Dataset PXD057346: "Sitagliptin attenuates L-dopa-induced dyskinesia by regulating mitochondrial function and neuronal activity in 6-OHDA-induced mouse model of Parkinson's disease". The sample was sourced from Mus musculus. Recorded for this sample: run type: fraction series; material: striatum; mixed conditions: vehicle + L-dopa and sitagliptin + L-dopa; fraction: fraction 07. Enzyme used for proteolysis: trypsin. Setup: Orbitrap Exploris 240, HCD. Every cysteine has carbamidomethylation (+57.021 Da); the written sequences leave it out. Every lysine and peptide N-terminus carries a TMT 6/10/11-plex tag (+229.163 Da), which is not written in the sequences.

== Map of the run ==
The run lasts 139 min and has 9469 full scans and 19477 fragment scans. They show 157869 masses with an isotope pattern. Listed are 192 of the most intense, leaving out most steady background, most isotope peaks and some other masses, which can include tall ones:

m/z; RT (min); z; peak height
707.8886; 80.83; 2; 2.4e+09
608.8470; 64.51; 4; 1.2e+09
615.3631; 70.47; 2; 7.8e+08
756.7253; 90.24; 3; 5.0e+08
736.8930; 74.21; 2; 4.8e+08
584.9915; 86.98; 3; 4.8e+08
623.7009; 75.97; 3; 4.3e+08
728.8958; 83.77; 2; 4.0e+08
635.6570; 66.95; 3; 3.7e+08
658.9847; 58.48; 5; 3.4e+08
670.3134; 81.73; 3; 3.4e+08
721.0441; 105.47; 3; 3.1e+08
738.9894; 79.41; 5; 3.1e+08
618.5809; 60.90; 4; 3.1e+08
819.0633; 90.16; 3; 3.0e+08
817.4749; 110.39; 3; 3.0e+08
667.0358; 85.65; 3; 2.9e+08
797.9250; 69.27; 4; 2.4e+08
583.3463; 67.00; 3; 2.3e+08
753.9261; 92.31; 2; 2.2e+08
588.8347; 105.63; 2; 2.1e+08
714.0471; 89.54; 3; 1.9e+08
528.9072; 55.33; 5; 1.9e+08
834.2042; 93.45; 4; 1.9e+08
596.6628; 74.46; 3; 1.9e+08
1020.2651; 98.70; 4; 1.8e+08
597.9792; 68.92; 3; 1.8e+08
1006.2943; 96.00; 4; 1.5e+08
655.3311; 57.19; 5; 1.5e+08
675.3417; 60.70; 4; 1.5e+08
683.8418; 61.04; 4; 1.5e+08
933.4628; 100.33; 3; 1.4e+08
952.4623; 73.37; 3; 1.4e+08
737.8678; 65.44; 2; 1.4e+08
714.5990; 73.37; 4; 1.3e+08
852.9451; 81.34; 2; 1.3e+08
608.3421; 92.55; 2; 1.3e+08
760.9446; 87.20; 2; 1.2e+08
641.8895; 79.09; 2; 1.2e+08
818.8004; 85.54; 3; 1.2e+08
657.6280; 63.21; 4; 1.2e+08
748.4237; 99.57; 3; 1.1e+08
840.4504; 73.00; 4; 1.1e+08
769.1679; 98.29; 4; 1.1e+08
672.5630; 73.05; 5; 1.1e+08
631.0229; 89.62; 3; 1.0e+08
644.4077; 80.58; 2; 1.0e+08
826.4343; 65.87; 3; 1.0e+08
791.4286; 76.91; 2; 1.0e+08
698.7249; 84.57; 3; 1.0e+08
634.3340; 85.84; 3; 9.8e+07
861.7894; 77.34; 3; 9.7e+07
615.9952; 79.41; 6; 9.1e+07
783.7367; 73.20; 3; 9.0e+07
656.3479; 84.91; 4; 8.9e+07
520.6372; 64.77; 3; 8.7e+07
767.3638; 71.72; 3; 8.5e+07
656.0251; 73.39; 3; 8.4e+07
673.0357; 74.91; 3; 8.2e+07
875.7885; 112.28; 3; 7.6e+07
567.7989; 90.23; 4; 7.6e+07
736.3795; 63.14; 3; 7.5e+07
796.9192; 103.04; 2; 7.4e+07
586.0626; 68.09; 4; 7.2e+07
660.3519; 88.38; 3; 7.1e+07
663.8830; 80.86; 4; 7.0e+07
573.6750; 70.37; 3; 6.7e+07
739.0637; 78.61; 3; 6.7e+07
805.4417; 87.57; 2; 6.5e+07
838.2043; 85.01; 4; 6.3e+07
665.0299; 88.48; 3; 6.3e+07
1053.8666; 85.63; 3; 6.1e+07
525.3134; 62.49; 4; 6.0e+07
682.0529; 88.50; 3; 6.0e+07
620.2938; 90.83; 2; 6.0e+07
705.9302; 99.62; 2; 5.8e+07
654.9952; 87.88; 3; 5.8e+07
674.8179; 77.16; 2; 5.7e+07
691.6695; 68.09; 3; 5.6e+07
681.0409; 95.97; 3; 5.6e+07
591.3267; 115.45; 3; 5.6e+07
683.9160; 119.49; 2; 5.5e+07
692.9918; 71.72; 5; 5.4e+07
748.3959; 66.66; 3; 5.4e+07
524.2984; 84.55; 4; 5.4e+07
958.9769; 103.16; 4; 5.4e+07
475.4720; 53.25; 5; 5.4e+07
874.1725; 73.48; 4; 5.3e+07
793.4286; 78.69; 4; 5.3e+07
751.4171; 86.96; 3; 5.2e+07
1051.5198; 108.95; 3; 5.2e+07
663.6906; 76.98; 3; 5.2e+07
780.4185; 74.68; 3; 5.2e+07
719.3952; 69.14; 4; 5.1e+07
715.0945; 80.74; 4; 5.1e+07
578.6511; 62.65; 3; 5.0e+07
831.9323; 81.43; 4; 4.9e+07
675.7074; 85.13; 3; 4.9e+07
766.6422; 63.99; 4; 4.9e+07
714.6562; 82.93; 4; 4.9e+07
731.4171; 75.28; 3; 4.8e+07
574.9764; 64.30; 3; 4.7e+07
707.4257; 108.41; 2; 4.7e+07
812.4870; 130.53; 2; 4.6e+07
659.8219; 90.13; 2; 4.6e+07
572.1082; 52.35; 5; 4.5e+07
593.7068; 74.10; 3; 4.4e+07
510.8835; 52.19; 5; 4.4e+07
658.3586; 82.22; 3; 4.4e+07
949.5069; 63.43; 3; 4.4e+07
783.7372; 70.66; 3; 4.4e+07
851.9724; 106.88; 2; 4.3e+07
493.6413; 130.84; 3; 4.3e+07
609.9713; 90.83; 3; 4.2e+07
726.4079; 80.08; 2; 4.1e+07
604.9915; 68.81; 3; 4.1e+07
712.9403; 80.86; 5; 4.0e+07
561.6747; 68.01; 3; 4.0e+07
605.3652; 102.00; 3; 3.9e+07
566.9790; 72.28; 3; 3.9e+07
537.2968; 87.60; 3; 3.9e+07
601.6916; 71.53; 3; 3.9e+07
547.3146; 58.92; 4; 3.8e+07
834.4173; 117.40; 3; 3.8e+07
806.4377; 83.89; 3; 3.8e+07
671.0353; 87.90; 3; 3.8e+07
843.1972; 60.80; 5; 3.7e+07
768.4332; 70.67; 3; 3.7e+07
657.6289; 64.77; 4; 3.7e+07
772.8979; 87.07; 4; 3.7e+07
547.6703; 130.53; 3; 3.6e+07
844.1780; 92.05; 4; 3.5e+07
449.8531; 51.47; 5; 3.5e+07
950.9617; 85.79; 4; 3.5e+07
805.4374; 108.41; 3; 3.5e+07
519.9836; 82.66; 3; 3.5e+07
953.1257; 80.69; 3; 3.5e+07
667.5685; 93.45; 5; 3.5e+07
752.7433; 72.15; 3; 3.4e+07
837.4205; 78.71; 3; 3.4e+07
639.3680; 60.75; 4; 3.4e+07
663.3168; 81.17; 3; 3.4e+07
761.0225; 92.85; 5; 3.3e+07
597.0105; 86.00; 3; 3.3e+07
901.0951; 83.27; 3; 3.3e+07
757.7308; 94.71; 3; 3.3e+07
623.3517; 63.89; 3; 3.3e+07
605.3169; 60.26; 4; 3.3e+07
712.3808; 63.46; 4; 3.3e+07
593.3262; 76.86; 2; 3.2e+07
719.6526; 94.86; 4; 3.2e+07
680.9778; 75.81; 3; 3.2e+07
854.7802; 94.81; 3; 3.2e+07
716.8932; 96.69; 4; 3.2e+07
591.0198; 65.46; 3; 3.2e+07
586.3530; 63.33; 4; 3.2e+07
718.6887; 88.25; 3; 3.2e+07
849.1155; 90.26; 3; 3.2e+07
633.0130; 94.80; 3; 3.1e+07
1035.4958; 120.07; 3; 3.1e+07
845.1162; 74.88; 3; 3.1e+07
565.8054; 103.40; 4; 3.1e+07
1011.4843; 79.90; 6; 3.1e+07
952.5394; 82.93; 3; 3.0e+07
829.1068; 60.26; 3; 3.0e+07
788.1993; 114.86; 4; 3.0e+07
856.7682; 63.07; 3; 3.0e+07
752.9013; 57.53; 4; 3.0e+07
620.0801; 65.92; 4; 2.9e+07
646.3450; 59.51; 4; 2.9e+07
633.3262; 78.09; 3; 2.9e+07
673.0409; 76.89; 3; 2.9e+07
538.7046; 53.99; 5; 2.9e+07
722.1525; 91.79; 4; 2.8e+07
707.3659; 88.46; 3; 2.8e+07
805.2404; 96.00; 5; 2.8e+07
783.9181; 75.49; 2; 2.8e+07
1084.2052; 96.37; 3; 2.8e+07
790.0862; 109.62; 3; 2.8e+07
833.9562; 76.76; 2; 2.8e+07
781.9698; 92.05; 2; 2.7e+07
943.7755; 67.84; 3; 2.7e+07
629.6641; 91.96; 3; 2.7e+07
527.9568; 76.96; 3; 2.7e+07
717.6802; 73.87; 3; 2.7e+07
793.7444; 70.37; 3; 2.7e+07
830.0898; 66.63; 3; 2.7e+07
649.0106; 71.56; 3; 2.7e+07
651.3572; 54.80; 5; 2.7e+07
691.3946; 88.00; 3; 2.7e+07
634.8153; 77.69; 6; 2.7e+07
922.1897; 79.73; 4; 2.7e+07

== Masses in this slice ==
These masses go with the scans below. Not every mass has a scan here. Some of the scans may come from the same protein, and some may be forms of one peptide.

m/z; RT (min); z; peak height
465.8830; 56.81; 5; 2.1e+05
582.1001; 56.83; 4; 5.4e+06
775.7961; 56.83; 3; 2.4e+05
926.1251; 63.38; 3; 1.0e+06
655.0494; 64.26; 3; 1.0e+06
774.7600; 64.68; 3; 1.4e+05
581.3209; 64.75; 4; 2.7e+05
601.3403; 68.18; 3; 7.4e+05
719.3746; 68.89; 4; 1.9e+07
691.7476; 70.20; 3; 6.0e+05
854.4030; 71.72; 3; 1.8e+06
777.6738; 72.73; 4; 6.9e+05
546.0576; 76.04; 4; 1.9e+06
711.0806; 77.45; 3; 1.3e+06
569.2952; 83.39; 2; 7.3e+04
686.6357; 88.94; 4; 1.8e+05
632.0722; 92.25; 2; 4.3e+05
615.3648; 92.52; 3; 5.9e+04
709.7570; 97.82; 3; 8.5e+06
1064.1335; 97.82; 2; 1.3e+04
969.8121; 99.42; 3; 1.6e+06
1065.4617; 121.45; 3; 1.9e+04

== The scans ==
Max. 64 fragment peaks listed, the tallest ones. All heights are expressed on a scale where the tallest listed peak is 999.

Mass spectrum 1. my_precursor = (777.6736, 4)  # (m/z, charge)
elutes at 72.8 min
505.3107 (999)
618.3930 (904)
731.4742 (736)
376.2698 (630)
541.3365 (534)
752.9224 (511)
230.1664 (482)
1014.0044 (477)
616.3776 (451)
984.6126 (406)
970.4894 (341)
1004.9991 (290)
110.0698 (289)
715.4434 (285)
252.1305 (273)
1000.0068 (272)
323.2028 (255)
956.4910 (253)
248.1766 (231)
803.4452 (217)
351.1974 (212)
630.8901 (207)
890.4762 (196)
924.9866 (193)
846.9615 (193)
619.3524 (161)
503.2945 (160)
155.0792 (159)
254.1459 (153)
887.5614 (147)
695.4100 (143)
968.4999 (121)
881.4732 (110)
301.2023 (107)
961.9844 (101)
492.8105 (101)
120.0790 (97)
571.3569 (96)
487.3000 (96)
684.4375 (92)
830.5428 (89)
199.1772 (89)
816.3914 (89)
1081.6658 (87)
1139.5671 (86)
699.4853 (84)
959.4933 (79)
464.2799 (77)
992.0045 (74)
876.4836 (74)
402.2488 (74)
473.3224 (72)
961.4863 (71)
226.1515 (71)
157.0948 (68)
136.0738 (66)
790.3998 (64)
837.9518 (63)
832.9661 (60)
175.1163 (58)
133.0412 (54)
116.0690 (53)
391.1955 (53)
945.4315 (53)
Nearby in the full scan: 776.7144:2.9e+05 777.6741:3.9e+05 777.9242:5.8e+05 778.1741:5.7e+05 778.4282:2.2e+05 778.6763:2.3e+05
Candidates:
* ATTLVTSKEDTSSCSPPGVLLEK: 0.99
From: Rho GTPase-activating protein 39 (Arhgap39, P59281)
Assignments:
  133.0412 immonium C(cam)
  155.0792 int. PG
  157.0948 int. GV
  230.1664 intact tag
  252.1305 int. PPG
  254.1459 int. PGV
  301.2023 b1
  351.1974 int. PPGV
  376.2698 y1
  402.2488 b2
  464.2799 int. PPGVL
  487.3000 y2-18
  492.8105 y7^2
  503.2945 b3
  505.3107 y2
  541.3365 y8^2
  616.3776 b4
  618.3930 y3
  630.8901 b8^2
  695.4100 b9^2
  715.4434 b5
  731.4742 y4
  752.9224 b10^2
  803.4452 b11^2
  830.5428 y5
  837.9518 b12-18^2
  846.9615 b12^2
  881.4732 b13-18^2
  887.5614 y6
  890.4762 b13^2
  961.4863 b14-18^2
  961.9844 b14-17^2
  970.4894 b14^2
  984.6126 y7
  1004.9991 b15-18^2
  1014.0044 b15^2
  1081.6658 y8
  1139.5671 b18^2

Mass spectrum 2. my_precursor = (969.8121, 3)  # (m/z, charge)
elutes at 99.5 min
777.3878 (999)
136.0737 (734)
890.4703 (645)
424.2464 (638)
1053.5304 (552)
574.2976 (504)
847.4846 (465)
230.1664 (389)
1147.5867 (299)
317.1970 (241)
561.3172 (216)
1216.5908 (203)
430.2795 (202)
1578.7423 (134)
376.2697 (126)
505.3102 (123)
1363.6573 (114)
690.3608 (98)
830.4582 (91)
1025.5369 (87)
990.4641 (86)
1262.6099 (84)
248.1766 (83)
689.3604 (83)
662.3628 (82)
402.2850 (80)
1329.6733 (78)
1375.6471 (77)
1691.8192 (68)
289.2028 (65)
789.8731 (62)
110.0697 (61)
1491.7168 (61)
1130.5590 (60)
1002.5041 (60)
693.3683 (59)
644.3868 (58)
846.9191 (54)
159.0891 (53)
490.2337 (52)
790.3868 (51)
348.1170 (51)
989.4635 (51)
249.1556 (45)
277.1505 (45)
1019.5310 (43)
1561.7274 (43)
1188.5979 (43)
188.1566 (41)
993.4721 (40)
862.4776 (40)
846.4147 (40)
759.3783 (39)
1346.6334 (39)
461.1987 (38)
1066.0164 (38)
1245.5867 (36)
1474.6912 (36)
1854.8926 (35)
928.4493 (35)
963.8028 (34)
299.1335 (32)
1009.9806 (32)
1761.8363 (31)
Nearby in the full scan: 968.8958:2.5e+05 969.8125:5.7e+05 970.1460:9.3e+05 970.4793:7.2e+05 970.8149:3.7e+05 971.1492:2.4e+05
Candidates:
* SIMTDLYYLSQTDGAGDWREK: 0.99
From: Alpha-(1,6)-fucosyltransferase (Fut8, Q9WTS2)
Assignments:
  136.0737 immonium Y
  159.0891 immonium W
  230.1664 intact tag
  249.1556 int. LY-28
  277.1505 int. LY
  289.2028 a1
  317.1970 b1
  348.1170 int. MTD
  376.2697 y1
  402.2850 a2
  424.2464 y4^2
  430.2795 b2
  461.1987 int. IMTD
  505.3102 y2
  561.3172 b3
  574.2976 y8^2
  644.3868 y3-17
  662.3628 b4
  759.3783 b5-18
  777.3878 b5
  789.8731 y12^2
  830.4582 y4-17
  846.4147 y13^2
  846.9191 y13^2+i
  847.4846 y4
  862.4776 a6
  890.4703 b6
  963.8028 prec-18^3
  1002.5041 y6-17
  1019.5310 y6
  1025.5369 a7
  1053.5304 b7
  1066.0164 y16^2
  1130.5590 y8-17
  1147.5867 y8
  1188.5979 a8
  1216.5908 b8
  1245.5867 y9-17
  1262.6099 y9
  1329.6733 b9
  1346.6334 y10-17
  1363.6573 y10
  1474.6912 y11-17
  1491.7168 y11
  1561.7274 y12-17
  1578.7423 y12
  1691.8192 y13
  1854.8926 y14

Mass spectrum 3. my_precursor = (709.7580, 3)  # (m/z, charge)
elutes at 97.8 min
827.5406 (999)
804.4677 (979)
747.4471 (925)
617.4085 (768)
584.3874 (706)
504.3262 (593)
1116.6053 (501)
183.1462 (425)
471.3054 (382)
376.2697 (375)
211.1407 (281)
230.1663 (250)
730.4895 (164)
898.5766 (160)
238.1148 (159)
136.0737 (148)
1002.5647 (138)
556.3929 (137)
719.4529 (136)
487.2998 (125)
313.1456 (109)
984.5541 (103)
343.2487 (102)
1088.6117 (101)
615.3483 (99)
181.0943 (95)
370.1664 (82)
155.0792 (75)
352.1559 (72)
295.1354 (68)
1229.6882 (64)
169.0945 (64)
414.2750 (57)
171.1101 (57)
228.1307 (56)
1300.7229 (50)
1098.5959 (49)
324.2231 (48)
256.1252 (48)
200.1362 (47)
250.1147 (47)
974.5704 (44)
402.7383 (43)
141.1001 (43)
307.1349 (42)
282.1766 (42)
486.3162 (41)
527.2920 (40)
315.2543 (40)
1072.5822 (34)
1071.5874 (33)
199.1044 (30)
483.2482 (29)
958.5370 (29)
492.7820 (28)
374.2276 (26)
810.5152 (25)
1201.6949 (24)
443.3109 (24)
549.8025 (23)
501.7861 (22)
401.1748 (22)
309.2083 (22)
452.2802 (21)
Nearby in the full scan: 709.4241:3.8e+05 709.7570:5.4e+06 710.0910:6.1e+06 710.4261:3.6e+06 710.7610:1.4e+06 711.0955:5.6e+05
Candidates:
* LQLYGPTNIAPIIQK: 0.99
From: Copine-4 (Cpne4, Q8BLR2)
Assignments:
  136.0737 immonium Y
  141.1001 int. AP-28
  155.0792 int. GP
  169.0945 int. AP
  171.1101 int. PT-28
  181.0943 int. PT-18
  183.1462 int. PI-28
  199.1044 int. PT
  200.1362 int. NI-28
  211.1407 int. PI
  228.1307 int. NI
  230.1663 intact tag
  238.1148 int. GPT-18
  256.1252 int. GPT
  282.1766 int. IAP
  295.1354 int. PTN-18
  309.2083 y3^2
  313.1456 int. PTN
  315.2543 a1
  324.2231 int. PII
  343.2487 b1
  370.1664 int. GPTN
  376.2697 y1
  414.2750 y5^2
  443.3109 a2
  452.2802 int. PIIQ
  471.3054 b2
  486.3162 y2-18
  487.2998 y2-17
  504.3262 y2
  556.3929 a3
  584.3874 b3
  617.4085 y3
  719.4529 a4
  730.4895 y4
  747.4471 b4
  804.4677 b5
  810.5152 y5-17
  827.5406 y5
  898.5766 y6
  974.5704 a7
  984.5541 b7-18
  1002.5647 b7
  1088.6117 a8
  1098.5959 b8-18
  1116.6053 b8
  1201.6949 a9
  1229.6882 b9
  1300.7229 b10

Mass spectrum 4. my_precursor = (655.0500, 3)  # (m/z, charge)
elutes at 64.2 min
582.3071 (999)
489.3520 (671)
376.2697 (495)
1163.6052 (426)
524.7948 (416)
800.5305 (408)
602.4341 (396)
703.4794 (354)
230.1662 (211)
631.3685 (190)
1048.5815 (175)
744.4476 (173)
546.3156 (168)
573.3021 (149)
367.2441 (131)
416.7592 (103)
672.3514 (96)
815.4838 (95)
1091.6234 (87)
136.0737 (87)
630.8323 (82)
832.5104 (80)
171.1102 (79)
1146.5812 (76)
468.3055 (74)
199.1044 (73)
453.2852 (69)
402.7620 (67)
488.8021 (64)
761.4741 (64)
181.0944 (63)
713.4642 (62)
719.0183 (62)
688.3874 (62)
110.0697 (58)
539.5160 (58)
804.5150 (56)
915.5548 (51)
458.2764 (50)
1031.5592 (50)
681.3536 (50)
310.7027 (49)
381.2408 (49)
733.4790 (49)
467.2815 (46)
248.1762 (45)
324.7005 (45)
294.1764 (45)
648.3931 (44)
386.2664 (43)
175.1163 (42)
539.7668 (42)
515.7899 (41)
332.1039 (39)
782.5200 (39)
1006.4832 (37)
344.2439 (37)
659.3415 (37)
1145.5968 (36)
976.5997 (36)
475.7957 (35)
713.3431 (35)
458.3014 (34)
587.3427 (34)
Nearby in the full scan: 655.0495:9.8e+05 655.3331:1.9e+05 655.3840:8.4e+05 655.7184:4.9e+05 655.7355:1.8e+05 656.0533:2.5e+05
Candidates:
* RVYLATDDPTLLK: 0.99
From: Alpha-(1,6)-fucosyltransferase (Fut8, Q9WTS2)
Assignments:
  136.0737 immonium Y
  171.1102 int. PT-28
  181.0944 int. PT-18
  199.1044 int. PT
  230.1662 intact tag
  324.7005 b3^2
  332.1039 int. TDD
  376.2697 y1
  381.2408 b4^2
  386.2664 b1
  416.7592 b5^2
  458.2764 b6-18^2
  467.2815 b6^2
  468.3055 b2-17
  489.3520 y2
  515.7899 b7-18^2
  524.7948 b7^2
  573.3021 b8-18^2
  582.3071 b8^2
  602.4341 y3
  630.8323 b9^2
  631.3685 b3-17
  648.3931 b3
  672.3514 b10-18^2
  681.3536 b10^2
  703.4794 y4
  733.4790 a4
  744.4476 b4-17
  761.4741 b4
  782.5200 y5-18
  800.5305 y5
  804.5150 a5
  815.4838 b5-17
  832.5104 b5
  915.5548 y6
  1031.5592 b7-17
  1048.5815 b7
  1145.5968 b8-18
  1146.5812 b8-17
  1163.6052 b8

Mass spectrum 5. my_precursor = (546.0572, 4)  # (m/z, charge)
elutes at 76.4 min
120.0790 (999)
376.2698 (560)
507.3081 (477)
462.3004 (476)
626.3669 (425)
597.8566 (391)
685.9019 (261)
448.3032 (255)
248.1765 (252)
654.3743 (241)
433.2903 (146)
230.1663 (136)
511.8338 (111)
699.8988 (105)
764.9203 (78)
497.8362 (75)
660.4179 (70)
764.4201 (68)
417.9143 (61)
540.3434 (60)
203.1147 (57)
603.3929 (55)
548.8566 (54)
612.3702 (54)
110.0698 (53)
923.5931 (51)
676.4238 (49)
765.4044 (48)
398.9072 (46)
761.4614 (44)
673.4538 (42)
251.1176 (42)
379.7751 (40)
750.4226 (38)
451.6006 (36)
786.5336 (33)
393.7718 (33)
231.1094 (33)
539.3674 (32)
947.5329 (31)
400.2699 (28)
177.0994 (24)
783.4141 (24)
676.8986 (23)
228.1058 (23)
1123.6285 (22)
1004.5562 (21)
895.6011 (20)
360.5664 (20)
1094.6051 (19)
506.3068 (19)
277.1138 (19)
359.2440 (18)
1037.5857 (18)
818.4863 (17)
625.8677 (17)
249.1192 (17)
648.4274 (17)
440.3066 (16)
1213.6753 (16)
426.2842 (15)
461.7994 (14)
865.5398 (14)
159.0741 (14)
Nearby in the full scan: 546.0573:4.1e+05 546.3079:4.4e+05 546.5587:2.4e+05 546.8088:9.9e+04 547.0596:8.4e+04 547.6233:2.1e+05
Candidates: none found

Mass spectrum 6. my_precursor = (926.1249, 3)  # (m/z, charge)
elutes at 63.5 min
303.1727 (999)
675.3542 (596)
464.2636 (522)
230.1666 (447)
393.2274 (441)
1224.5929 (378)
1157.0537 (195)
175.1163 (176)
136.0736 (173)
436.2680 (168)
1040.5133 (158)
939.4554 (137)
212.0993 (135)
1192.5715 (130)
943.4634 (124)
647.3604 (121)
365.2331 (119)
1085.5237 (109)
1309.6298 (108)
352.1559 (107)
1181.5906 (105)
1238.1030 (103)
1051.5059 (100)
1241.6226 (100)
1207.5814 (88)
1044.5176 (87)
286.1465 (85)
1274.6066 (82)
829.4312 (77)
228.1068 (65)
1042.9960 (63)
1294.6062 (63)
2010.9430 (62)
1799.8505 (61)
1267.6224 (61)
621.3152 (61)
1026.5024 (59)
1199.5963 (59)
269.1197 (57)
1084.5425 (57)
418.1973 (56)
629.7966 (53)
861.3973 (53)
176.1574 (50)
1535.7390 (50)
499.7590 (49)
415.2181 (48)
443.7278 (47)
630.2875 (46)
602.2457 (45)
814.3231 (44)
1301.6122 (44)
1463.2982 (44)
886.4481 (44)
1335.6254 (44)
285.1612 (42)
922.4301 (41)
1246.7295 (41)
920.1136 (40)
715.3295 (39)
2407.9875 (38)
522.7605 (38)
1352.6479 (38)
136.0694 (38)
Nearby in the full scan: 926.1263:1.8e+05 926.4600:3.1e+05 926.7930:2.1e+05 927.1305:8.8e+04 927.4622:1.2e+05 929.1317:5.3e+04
Candidates:
* YAPNPGGGTYSLQPSPCLLRDQR: 0.99
From: Rho GTPase-activating protein 39 (Arhgap39, P59281)
Assignments:
  136.0736 immonium Y
  175.1163 y1
  212.0993 int. PN
  230.1666 intact tag
  269.1197 int. NPG
  285.1612 y2-18
  286.1465 y2-17
  303.1727 y2
  365.2331 a1
  393.2274 b1
  418.1973 y3
  436.2680 a2
  464.2636 b2
  621.3152 y10^2
  647.3604 a4
  675.3542 b4
  829.4312 b6
  886.4481 b7
  920.1136 prec-18^3
  943.4634 y7-17
  1026.5024 b9-18
  1040.5133 y8-17
  1042.9960 y19-17^2
  1044.5176 b9
  1051.5059 y19^2
  1157.0537 y21^2
  1192.5715 y22^2
  1207.5814 b10
  1224.5929 y10-17
  1241.6226 y10
  1294.6062 b11
  1352.6479 y11-17
  1535.7390 b13
  1799.8505 b16-17

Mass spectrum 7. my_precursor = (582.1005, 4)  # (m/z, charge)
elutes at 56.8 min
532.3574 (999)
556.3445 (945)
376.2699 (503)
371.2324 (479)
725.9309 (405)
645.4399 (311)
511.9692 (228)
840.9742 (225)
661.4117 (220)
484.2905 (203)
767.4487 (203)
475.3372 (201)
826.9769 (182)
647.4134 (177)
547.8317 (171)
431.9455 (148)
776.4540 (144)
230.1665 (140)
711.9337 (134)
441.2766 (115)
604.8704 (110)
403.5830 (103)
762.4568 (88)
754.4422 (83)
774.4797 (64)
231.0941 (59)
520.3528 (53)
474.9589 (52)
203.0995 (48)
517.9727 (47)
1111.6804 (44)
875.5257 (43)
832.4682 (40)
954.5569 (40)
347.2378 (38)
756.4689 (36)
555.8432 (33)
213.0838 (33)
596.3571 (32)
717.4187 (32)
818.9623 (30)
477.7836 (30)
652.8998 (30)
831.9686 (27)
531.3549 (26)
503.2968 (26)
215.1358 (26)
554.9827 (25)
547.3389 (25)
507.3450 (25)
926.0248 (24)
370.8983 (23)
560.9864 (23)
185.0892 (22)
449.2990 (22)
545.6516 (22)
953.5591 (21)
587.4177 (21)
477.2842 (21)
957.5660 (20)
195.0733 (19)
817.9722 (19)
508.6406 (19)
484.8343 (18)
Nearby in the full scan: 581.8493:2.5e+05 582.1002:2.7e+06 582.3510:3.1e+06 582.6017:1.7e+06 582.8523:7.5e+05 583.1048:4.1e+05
Candidates:
* KGPRVDPLETELGVK: 0.99
From: Ubiquitin-protein ligase E3A (Ube3a, O08759)
Assignments:
  185.0892 int. DP-28
  203.0995 int. ET-28
  213.0838 int. DP
  230.1665 intact tag
  231.0941 int. ET
  371.2324 b6^3
  376.2699 y1
  403.5830 b7^3
  441.2766 b8^3
  449.2990 b4^2
  475.3372 y2
  484.2905 b9^3
  517.9727 b10^3
  532.3574 y3
  547.3389 b6-18^2
  547.8317 b6-17^2
  556.3445 b6^2
  560.9864 b11^3
  587.4177 b1
  596.3571 b7-17^2
  604.8704 b7^2
  645.4399 y4
  652.8998 b8-17^2
  661.4117 b8^2
  717.4187 b9-17^2
  725.9309 b9^2
  756.4689 y5-18
  767.4487 b10-18^2
  774.4797 y5
  776.4540 b10^2
  831.9686 b11-18^2
  832.4682 b11-17^2
  840.9742 b11^2
  875.5257 y6
  926.0248 b13^2
  1111.6804 b6

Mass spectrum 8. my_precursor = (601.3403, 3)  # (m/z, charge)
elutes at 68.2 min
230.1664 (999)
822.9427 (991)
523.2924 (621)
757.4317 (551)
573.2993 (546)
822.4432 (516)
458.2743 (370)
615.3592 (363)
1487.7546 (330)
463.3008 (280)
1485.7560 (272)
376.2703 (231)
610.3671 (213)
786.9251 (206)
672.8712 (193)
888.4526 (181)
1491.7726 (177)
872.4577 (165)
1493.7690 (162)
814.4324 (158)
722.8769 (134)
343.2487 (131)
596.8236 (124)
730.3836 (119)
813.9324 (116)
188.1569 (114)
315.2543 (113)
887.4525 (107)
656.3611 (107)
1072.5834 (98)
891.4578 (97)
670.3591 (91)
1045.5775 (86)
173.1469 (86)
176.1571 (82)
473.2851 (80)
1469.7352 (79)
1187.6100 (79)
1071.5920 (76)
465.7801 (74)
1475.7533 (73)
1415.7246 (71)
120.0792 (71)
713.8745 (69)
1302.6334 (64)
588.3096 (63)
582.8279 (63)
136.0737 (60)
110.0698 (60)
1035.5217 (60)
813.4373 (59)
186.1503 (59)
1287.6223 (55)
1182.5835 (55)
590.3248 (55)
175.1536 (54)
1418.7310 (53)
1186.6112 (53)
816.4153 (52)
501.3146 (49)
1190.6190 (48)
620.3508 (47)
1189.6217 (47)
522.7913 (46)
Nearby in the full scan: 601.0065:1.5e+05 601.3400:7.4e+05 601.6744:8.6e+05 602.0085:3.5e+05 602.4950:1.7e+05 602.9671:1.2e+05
Candidates:
* LDDKDFFSK: 0.99
From: Copine-4 (Cpne4, Q8BLR2)
Assignments:
  120.0792 immonium F
  230.1664 intact tag
  315.2543 a1
  343.2487 b1
  376.2703 y1
  458.2743 b2
  463.3008 y2
  465.7801 b4^2
  473.2851 int. DK
  523.2924 b5^2
  573.2993 b3
  588.3096 b6-17^2
  596.8236 b6^2
  610.3671 y3
  615.3592 y6^2
  620.3508 int. KDF
  670.3591 b7^2
  672.8712 y7^2
  713.8745 b8^2
  730.3836 y8^2
  757.4317 y4
  872.4577 y5
  1045.5775 b5

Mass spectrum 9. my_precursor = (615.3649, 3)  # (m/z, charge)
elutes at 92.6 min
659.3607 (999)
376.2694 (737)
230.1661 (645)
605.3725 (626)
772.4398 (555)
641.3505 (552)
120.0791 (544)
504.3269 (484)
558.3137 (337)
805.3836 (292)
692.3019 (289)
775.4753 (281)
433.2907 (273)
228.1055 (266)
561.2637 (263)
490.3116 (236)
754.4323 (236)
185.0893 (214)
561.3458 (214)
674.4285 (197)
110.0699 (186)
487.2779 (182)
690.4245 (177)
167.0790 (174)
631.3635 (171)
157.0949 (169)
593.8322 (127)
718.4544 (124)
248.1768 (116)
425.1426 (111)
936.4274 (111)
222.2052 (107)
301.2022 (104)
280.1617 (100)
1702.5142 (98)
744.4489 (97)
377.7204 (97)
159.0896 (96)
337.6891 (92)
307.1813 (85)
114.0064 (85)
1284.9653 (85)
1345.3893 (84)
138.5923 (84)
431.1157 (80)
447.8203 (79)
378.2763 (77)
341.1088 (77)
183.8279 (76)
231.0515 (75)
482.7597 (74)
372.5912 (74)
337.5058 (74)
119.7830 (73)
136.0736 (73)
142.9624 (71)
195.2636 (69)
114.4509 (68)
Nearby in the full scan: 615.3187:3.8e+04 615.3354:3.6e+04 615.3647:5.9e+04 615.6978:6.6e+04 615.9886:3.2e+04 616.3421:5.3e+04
Candidates:
* AWATIPSLGLTQK: 0.99
From: RIKEN cDNA 9930111J21 gene 1 (9930111J21Rik1, Q5SVP0)
Assignments:
  159.0896 immonium W
  230.1661 intact tag
  301.2022 b1
  376.2694 y1
  487.2779 b2
  504.3269 y2
  558.3137 b3
  605.3725 y3
  631.3635 a4
  641.3505 b4-18
  659.3607 b4
  718.4544 y4
  744.4489 a5
  754.4323 b5-18
  772.4398 b5
  775.4753 y5

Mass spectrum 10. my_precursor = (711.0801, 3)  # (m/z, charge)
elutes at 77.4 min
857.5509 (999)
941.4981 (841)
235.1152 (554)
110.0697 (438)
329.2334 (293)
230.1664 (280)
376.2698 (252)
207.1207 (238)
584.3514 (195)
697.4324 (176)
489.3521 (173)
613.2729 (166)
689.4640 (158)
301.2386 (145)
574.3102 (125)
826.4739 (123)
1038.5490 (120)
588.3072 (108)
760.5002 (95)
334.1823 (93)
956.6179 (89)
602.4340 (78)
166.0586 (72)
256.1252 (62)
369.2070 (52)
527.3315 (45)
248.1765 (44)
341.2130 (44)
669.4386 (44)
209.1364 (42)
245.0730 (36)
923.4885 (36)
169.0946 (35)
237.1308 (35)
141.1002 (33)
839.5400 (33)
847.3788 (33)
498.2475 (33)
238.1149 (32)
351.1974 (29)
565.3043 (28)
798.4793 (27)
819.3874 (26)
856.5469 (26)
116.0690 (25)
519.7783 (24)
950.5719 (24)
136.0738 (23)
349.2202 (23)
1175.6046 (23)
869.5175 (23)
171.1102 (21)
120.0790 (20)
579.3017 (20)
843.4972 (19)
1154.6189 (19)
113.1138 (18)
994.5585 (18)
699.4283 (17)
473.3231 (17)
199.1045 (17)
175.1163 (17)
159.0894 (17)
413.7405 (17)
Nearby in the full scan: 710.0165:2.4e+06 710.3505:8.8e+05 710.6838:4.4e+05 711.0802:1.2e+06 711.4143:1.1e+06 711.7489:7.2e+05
Candidates:
* VPTGLEDPHVPASLLK: 0.99
From: Rho GTPase-activating protein 39 (Arhgap39, P59281)
Assignments:
  110.0697 immonium H
  141.1002 int. PA-28
  169.0946 int. PA
  171.1102 int. GL
  199.1045 int. PT
  207.1207 int. PH-28
  209.1364 int. HV-28
  230.1664 intact tag
  235.1152 int. PH
  237.1308 int. HV
  238.1149 int. PTG-18
  245.0730 int. ED
  256.1252 int. PTG
  301.2386 a1
  329.2334 b1
  334.1823 int. PHV
  369.2070 int. PTGL
  376.2698 y1
  489.3521 y2
  498.2475 int. PTGLE
  527.3315 b3
  579.3017 b9-18^2
  584.3514 b4
  588.3072 b9^2
  602.4340 y3
  613.2729 int. PTGLED
  669.4386 a5
  689.4640 y4
  697.4324 b5
  760.5002 y5
  798.4793 a6
  826.4739 b6
  839.5400 y6-18
  857.5509 y6
  923.4885 b7-18
  941.4981 b7
  956.6179 y7
  1038.5490 b8
  1175.6046 b9

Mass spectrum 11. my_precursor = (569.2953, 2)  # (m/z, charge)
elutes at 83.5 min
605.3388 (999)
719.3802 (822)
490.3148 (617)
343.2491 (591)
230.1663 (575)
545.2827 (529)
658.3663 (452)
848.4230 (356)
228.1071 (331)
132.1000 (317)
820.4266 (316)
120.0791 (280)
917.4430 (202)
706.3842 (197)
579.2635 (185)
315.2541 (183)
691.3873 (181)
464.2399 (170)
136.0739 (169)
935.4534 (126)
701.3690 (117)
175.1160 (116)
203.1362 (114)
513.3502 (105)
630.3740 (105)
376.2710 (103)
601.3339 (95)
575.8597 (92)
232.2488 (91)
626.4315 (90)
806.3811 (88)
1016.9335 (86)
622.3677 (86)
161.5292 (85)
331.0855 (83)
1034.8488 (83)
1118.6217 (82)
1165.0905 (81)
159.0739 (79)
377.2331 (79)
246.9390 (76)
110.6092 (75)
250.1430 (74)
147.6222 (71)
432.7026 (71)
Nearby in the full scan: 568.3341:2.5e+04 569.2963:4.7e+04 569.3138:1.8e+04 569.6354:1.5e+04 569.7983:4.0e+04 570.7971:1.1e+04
Candidates:
* IFDNESAI: 0.99
From: Lysophosphatidic acid receptor 6 (Lpar6, Q8BMC0)
Assignments:
  120.0791 immonium F
  132.1000 y1
  159.0739 int. SA
  203.1362 y2
  230.1663 intact tag
  315.2541 a1
  343.2491 b1
  490.3148 b2
  605.3388 b3
  691.3873 a4
  701.3690 b4-18
  719.3802 b4
  820.4266 a5
  848.4230 b5
  917.4430 b6-18
  935.4534 b6

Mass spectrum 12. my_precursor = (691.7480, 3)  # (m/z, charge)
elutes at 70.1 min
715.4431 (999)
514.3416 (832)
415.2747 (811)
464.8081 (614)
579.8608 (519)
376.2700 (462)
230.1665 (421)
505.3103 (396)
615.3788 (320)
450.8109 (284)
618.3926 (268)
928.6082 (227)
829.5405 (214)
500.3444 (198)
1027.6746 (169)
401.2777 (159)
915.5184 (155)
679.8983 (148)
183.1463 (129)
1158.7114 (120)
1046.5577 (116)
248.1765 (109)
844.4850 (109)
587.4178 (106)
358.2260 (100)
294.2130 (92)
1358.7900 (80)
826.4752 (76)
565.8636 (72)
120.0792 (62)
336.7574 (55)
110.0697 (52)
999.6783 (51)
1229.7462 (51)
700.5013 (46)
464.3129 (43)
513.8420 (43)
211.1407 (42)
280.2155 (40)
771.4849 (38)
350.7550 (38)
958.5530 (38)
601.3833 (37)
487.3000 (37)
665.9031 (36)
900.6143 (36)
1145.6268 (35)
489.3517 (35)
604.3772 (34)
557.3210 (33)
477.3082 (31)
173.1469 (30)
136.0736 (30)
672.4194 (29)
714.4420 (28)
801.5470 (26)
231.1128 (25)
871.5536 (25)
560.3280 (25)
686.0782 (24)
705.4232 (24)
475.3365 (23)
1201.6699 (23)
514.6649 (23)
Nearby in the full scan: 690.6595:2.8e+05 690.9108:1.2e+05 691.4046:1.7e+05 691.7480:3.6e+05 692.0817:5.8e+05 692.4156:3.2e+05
Candidates:
* KIEVVMAEPLEK: 0.99
From: FRY like transcription coactivator (Fryl, F8VQ05)
Assignments:
  183.1463 int. PL-28
  211.1407 int. PL
  230.1665 intact tag
  231.1128 int. VM
  294.2130 b1^2
  350.7550 b2^2
  358.2260 y4^2
  376.2700 y1
  415.2747 b3^2
  464.8081 b4^2
  487.3000 y2-18
  505.3103 y2
  514.3416 b5^2
  579.8608 b6^2
  587.4178 b1
  615.3788 b7^2
  618.3926 y3
  679.8983 b8^2
  686.0782 prec-17^3
  700.5013 b2
  715.4431 y4
  801.5470 a3
  826.4752 y5-18
  829.5405 b3
  844.4850 y5
  900.6143 a4
  915.5184 y6
  928.6082 b4
  999.6783 a5
  1027.6746 b5
  1046.5577 y7
  1145.6268 y8
  1158.7114 b6
  1229.7462 b7
  1358.7900 b8

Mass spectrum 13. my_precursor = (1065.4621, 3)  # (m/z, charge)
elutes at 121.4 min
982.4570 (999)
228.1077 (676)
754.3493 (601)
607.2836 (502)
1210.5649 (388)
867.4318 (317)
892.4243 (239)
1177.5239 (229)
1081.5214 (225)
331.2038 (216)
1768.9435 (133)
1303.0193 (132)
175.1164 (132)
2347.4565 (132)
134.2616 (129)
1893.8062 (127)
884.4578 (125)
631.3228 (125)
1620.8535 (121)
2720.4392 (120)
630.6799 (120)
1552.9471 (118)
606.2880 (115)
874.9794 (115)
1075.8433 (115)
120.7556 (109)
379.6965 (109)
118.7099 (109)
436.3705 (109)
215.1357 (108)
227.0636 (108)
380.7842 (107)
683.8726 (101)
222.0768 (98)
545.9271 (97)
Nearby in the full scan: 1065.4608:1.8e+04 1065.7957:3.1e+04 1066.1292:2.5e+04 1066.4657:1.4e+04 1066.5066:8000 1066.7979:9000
Candidates:
* DFDFLDVELEDAEGESM[Oxidation]DNFNWGVR: 0.90
From: FRY like transcription coactivator (Fryl, F8VQ05)
Assignments:
  175.1164 y1
  331.2038 y3
  607.2836 b3
  631.3228 y5
  754.3493 b4
  867.4318 b5
  892.4243 y7
  982.4570 b6
  1081.5214 b7
  1177.5239 y10-64
  1210.5649 b8

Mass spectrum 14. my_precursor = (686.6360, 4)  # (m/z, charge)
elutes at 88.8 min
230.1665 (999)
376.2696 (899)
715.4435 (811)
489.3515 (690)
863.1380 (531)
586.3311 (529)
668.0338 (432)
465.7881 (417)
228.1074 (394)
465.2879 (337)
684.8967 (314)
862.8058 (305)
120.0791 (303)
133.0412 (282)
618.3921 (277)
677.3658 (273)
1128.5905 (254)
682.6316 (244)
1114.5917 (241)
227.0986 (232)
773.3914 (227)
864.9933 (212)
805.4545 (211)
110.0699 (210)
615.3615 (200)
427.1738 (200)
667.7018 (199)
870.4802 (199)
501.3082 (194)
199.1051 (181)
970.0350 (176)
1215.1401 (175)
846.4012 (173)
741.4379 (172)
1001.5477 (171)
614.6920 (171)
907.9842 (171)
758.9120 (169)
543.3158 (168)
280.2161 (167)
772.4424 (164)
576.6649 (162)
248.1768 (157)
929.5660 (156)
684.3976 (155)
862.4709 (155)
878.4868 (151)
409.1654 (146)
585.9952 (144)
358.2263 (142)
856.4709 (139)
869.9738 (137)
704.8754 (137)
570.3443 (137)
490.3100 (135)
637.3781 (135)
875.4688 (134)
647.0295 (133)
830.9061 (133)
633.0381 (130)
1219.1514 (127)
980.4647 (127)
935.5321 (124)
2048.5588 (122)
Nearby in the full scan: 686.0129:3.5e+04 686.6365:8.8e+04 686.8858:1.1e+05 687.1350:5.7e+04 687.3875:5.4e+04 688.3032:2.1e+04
Candidates:
* KLNDALDRLEELCPELK: 0.90
From: Microtubule-actin cross-linking factor 1, isoforms 1/2/3/4 (Macf1, Q9QXZ0)
Assignments:
  133.0412 immonium C(cam)
  230.1665 intact tag
  358.2263 y4^2
  376.2696 y1
  465.2879 b4^2
  489.3515 y2
  585.9952 b11^3
  618.3921 y3
  684.3976 b8-17^2
  715.4435 y4
  805.4545 b10-17^2
  869.9738 b11-17^2
  870.4802 b11-17^2+i
  875.4688 y5
  878.4868 b11^2
  907.9842 y13^2
  929.5660 b4

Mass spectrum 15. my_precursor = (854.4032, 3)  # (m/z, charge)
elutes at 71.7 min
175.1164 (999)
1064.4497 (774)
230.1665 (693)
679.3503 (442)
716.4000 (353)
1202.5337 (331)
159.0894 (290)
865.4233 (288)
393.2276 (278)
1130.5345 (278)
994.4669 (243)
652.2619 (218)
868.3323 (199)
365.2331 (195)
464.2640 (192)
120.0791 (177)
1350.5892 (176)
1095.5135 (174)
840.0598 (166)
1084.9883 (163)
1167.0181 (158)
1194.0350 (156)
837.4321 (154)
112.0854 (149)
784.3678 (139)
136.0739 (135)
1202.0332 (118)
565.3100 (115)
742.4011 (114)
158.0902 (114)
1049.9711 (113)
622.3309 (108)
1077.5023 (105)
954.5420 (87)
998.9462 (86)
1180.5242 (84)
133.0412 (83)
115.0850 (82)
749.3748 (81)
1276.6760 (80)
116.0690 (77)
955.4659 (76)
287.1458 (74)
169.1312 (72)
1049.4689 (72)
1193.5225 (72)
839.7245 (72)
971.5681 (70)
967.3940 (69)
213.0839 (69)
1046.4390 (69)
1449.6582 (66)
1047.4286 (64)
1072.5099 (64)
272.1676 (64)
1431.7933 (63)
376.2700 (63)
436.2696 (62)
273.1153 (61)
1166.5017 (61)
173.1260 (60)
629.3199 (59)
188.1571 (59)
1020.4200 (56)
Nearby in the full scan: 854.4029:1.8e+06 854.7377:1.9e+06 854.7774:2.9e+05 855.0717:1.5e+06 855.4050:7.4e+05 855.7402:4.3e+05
Candidates:
* YATGGWETVFRPVSETCTDR: 0.99
From: Alpha-(1,6)-fucosyltransferase (Fut8, Q9WTS2)
Assignments:
  112.0854 immonium R-17
  120.0791 immonium F
  133.0412 immonium C(cam)
  136.0739 immonium Y
  158.0902 y1-17
  159.0894 immonium W
  175.1164 y1
  230.1665 intact tag
  273.1153 y2-17
  365.2331 a1
  393.2276 b1
  436.2696 a2
  464.2640 b2
  565.3100 b3
  622.3309 b4
  652.2619 y5
  679.3503 b5
  749.3748 b11^2
  784.3678 y13^2
  837.4321 a6
  865.4233 b6
  868.3323 y7
  955.4659 b15^2
  967.3940 y8
  994.4669 b7
  998.9462 y17^2
  1046.4390 y9-18
  1047.4286 y9-17
  1049.4689 y18^2
  1049.9711 y18^2+i
  1064.4497 y9
  1077.5023 b8-18
  1084.9883 y19^2
  1095.5135 b8
  1194.0350 b19^2
  1202.5337 y10-18
  1350.5892 y11-17
  1449.6582 y12-17

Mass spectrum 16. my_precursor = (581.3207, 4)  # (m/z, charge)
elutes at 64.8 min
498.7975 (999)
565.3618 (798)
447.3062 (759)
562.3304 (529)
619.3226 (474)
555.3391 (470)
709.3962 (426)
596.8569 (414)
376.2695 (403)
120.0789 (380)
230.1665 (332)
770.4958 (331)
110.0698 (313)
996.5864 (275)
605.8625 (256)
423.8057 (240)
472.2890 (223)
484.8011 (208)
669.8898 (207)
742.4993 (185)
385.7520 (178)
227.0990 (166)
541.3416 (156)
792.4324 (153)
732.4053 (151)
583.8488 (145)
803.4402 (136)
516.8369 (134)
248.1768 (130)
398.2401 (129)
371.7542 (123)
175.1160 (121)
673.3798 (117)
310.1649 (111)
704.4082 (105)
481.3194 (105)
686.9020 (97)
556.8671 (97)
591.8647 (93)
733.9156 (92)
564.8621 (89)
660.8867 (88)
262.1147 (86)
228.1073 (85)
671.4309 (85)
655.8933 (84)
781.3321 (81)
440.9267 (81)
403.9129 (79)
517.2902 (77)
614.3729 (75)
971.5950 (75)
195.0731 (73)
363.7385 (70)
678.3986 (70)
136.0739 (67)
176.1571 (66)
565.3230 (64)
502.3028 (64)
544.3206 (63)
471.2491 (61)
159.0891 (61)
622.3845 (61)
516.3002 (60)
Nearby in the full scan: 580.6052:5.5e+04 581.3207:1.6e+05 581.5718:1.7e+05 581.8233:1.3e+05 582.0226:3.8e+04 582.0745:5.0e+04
Candidates:
* LEM[Oxidation]IAM[Oxidation]ENPADLKK: 0.99
From: Ubiquitin-protein ligase E3A (Ube3a, O08759)
Assignments:
  230.1665 intact tag
  376.2695 y1
  423.8057 y3^2
  472.2890 b2
  481.3194 y4^2
  516.8369 y5^2
  565.3230 prec-64^4
  565.3618 y6^2
  619.3226 b3
  622.3845 y7^2
  686.9020 y8^2
  704.4082 a4
  732.4053 b4
  803.4402 b5

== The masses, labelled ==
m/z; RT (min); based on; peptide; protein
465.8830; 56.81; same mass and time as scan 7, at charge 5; KGPRVDPLETELGVK; Ube3a
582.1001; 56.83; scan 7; KGPRVDPLETELGVK; Ube3a
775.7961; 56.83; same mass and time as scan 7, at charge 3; KGPRVDPLETELGVK; Ube3a
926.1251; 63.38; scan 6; YAPNPGGGTYSLQPSPCLLRDQR; Arhgap39
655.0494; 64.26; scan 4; RVYLATDDPTLLK; Fut8
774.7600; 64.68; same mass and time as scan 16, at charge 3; LEM[Oxidation]IAM[Oxidation]ENPADLKK; Ube3a
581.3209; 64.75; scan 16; LEM[Oxidation]IAM[Oxidation]ENPADLKK; Ube3a
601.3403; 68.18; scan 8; LDDKDFFSK; Cpne4
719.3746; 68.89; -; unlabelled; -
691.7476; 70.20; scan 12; KIEVVMAEPLEK; Fryl
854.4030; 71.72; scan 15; YATGGWETVFRPVSETCTDR; Fut8
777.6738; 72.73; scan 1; ATTLVTSKEDTSSCSPPGVLLEK; Arhgap39
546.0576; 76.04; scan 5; unlabelled; -
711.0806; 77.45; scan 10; VPTGLEDPHVPASLLK; Arhgap39
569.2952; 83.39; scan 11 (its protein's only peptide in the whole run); IFDNESAI; Lpar6 (rests on one peptide)
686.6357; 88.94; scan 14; KLNDALDRLEELCPELK; Macf1
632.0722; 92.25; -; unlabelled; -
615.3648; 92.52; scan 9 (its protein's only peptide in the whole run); AWATIPSLGLTQK; RIKEN cDNA 9930111J21 gene 1 (Q5SVP0) (rests on one peptide)
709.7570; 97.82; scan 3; LQLYGPTNIAPIIQK; Cpne4
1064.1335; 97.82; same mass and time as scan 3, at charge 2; LQLYGPTNIAPIIQK; Cpne4
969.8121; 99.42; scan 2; SIMTDLYYLSQTDGAGDWREK; Fut8
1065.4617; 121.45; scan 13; DFDFLDVELEDAEGESM[Oxidation]DNFNWGVR; Fryl

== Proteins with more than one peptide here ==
- Scans 1, 6 and 10: 3 peptides of Rho GTPase-activating protein 39 (Arhgap39, P59281). These scans cover residues 155-177, 414-436 and 976-991 of its 1107 residues.
- Scans 2, 4 and 15: 3 peptides of Alpha-(1,6)-fucosyltransferase (Fut8, Q9WTS2). These scans cover residues 162-182, 250-269 and 403-415 of its 575 residues.
- Scans 3 and 8: 2 peptides of Copine-4 (Cpne4, Q8BLR2). These scans cover residues 166-174 and 405-419 of its 557 residues.
- Scans 7 and 16: 2 peptides of Ubiquitin-protein ligase E3A (Ube3a, O08759). These scans cover residues 416-430 and 535-548 of its 870 residues.
- Scans 12 and 13: 2 peptides of FRY like transcription coactivator (Fryl, F8VQ05). These scans cover residues 31-42 and 2428-2452 of its 3007 residues.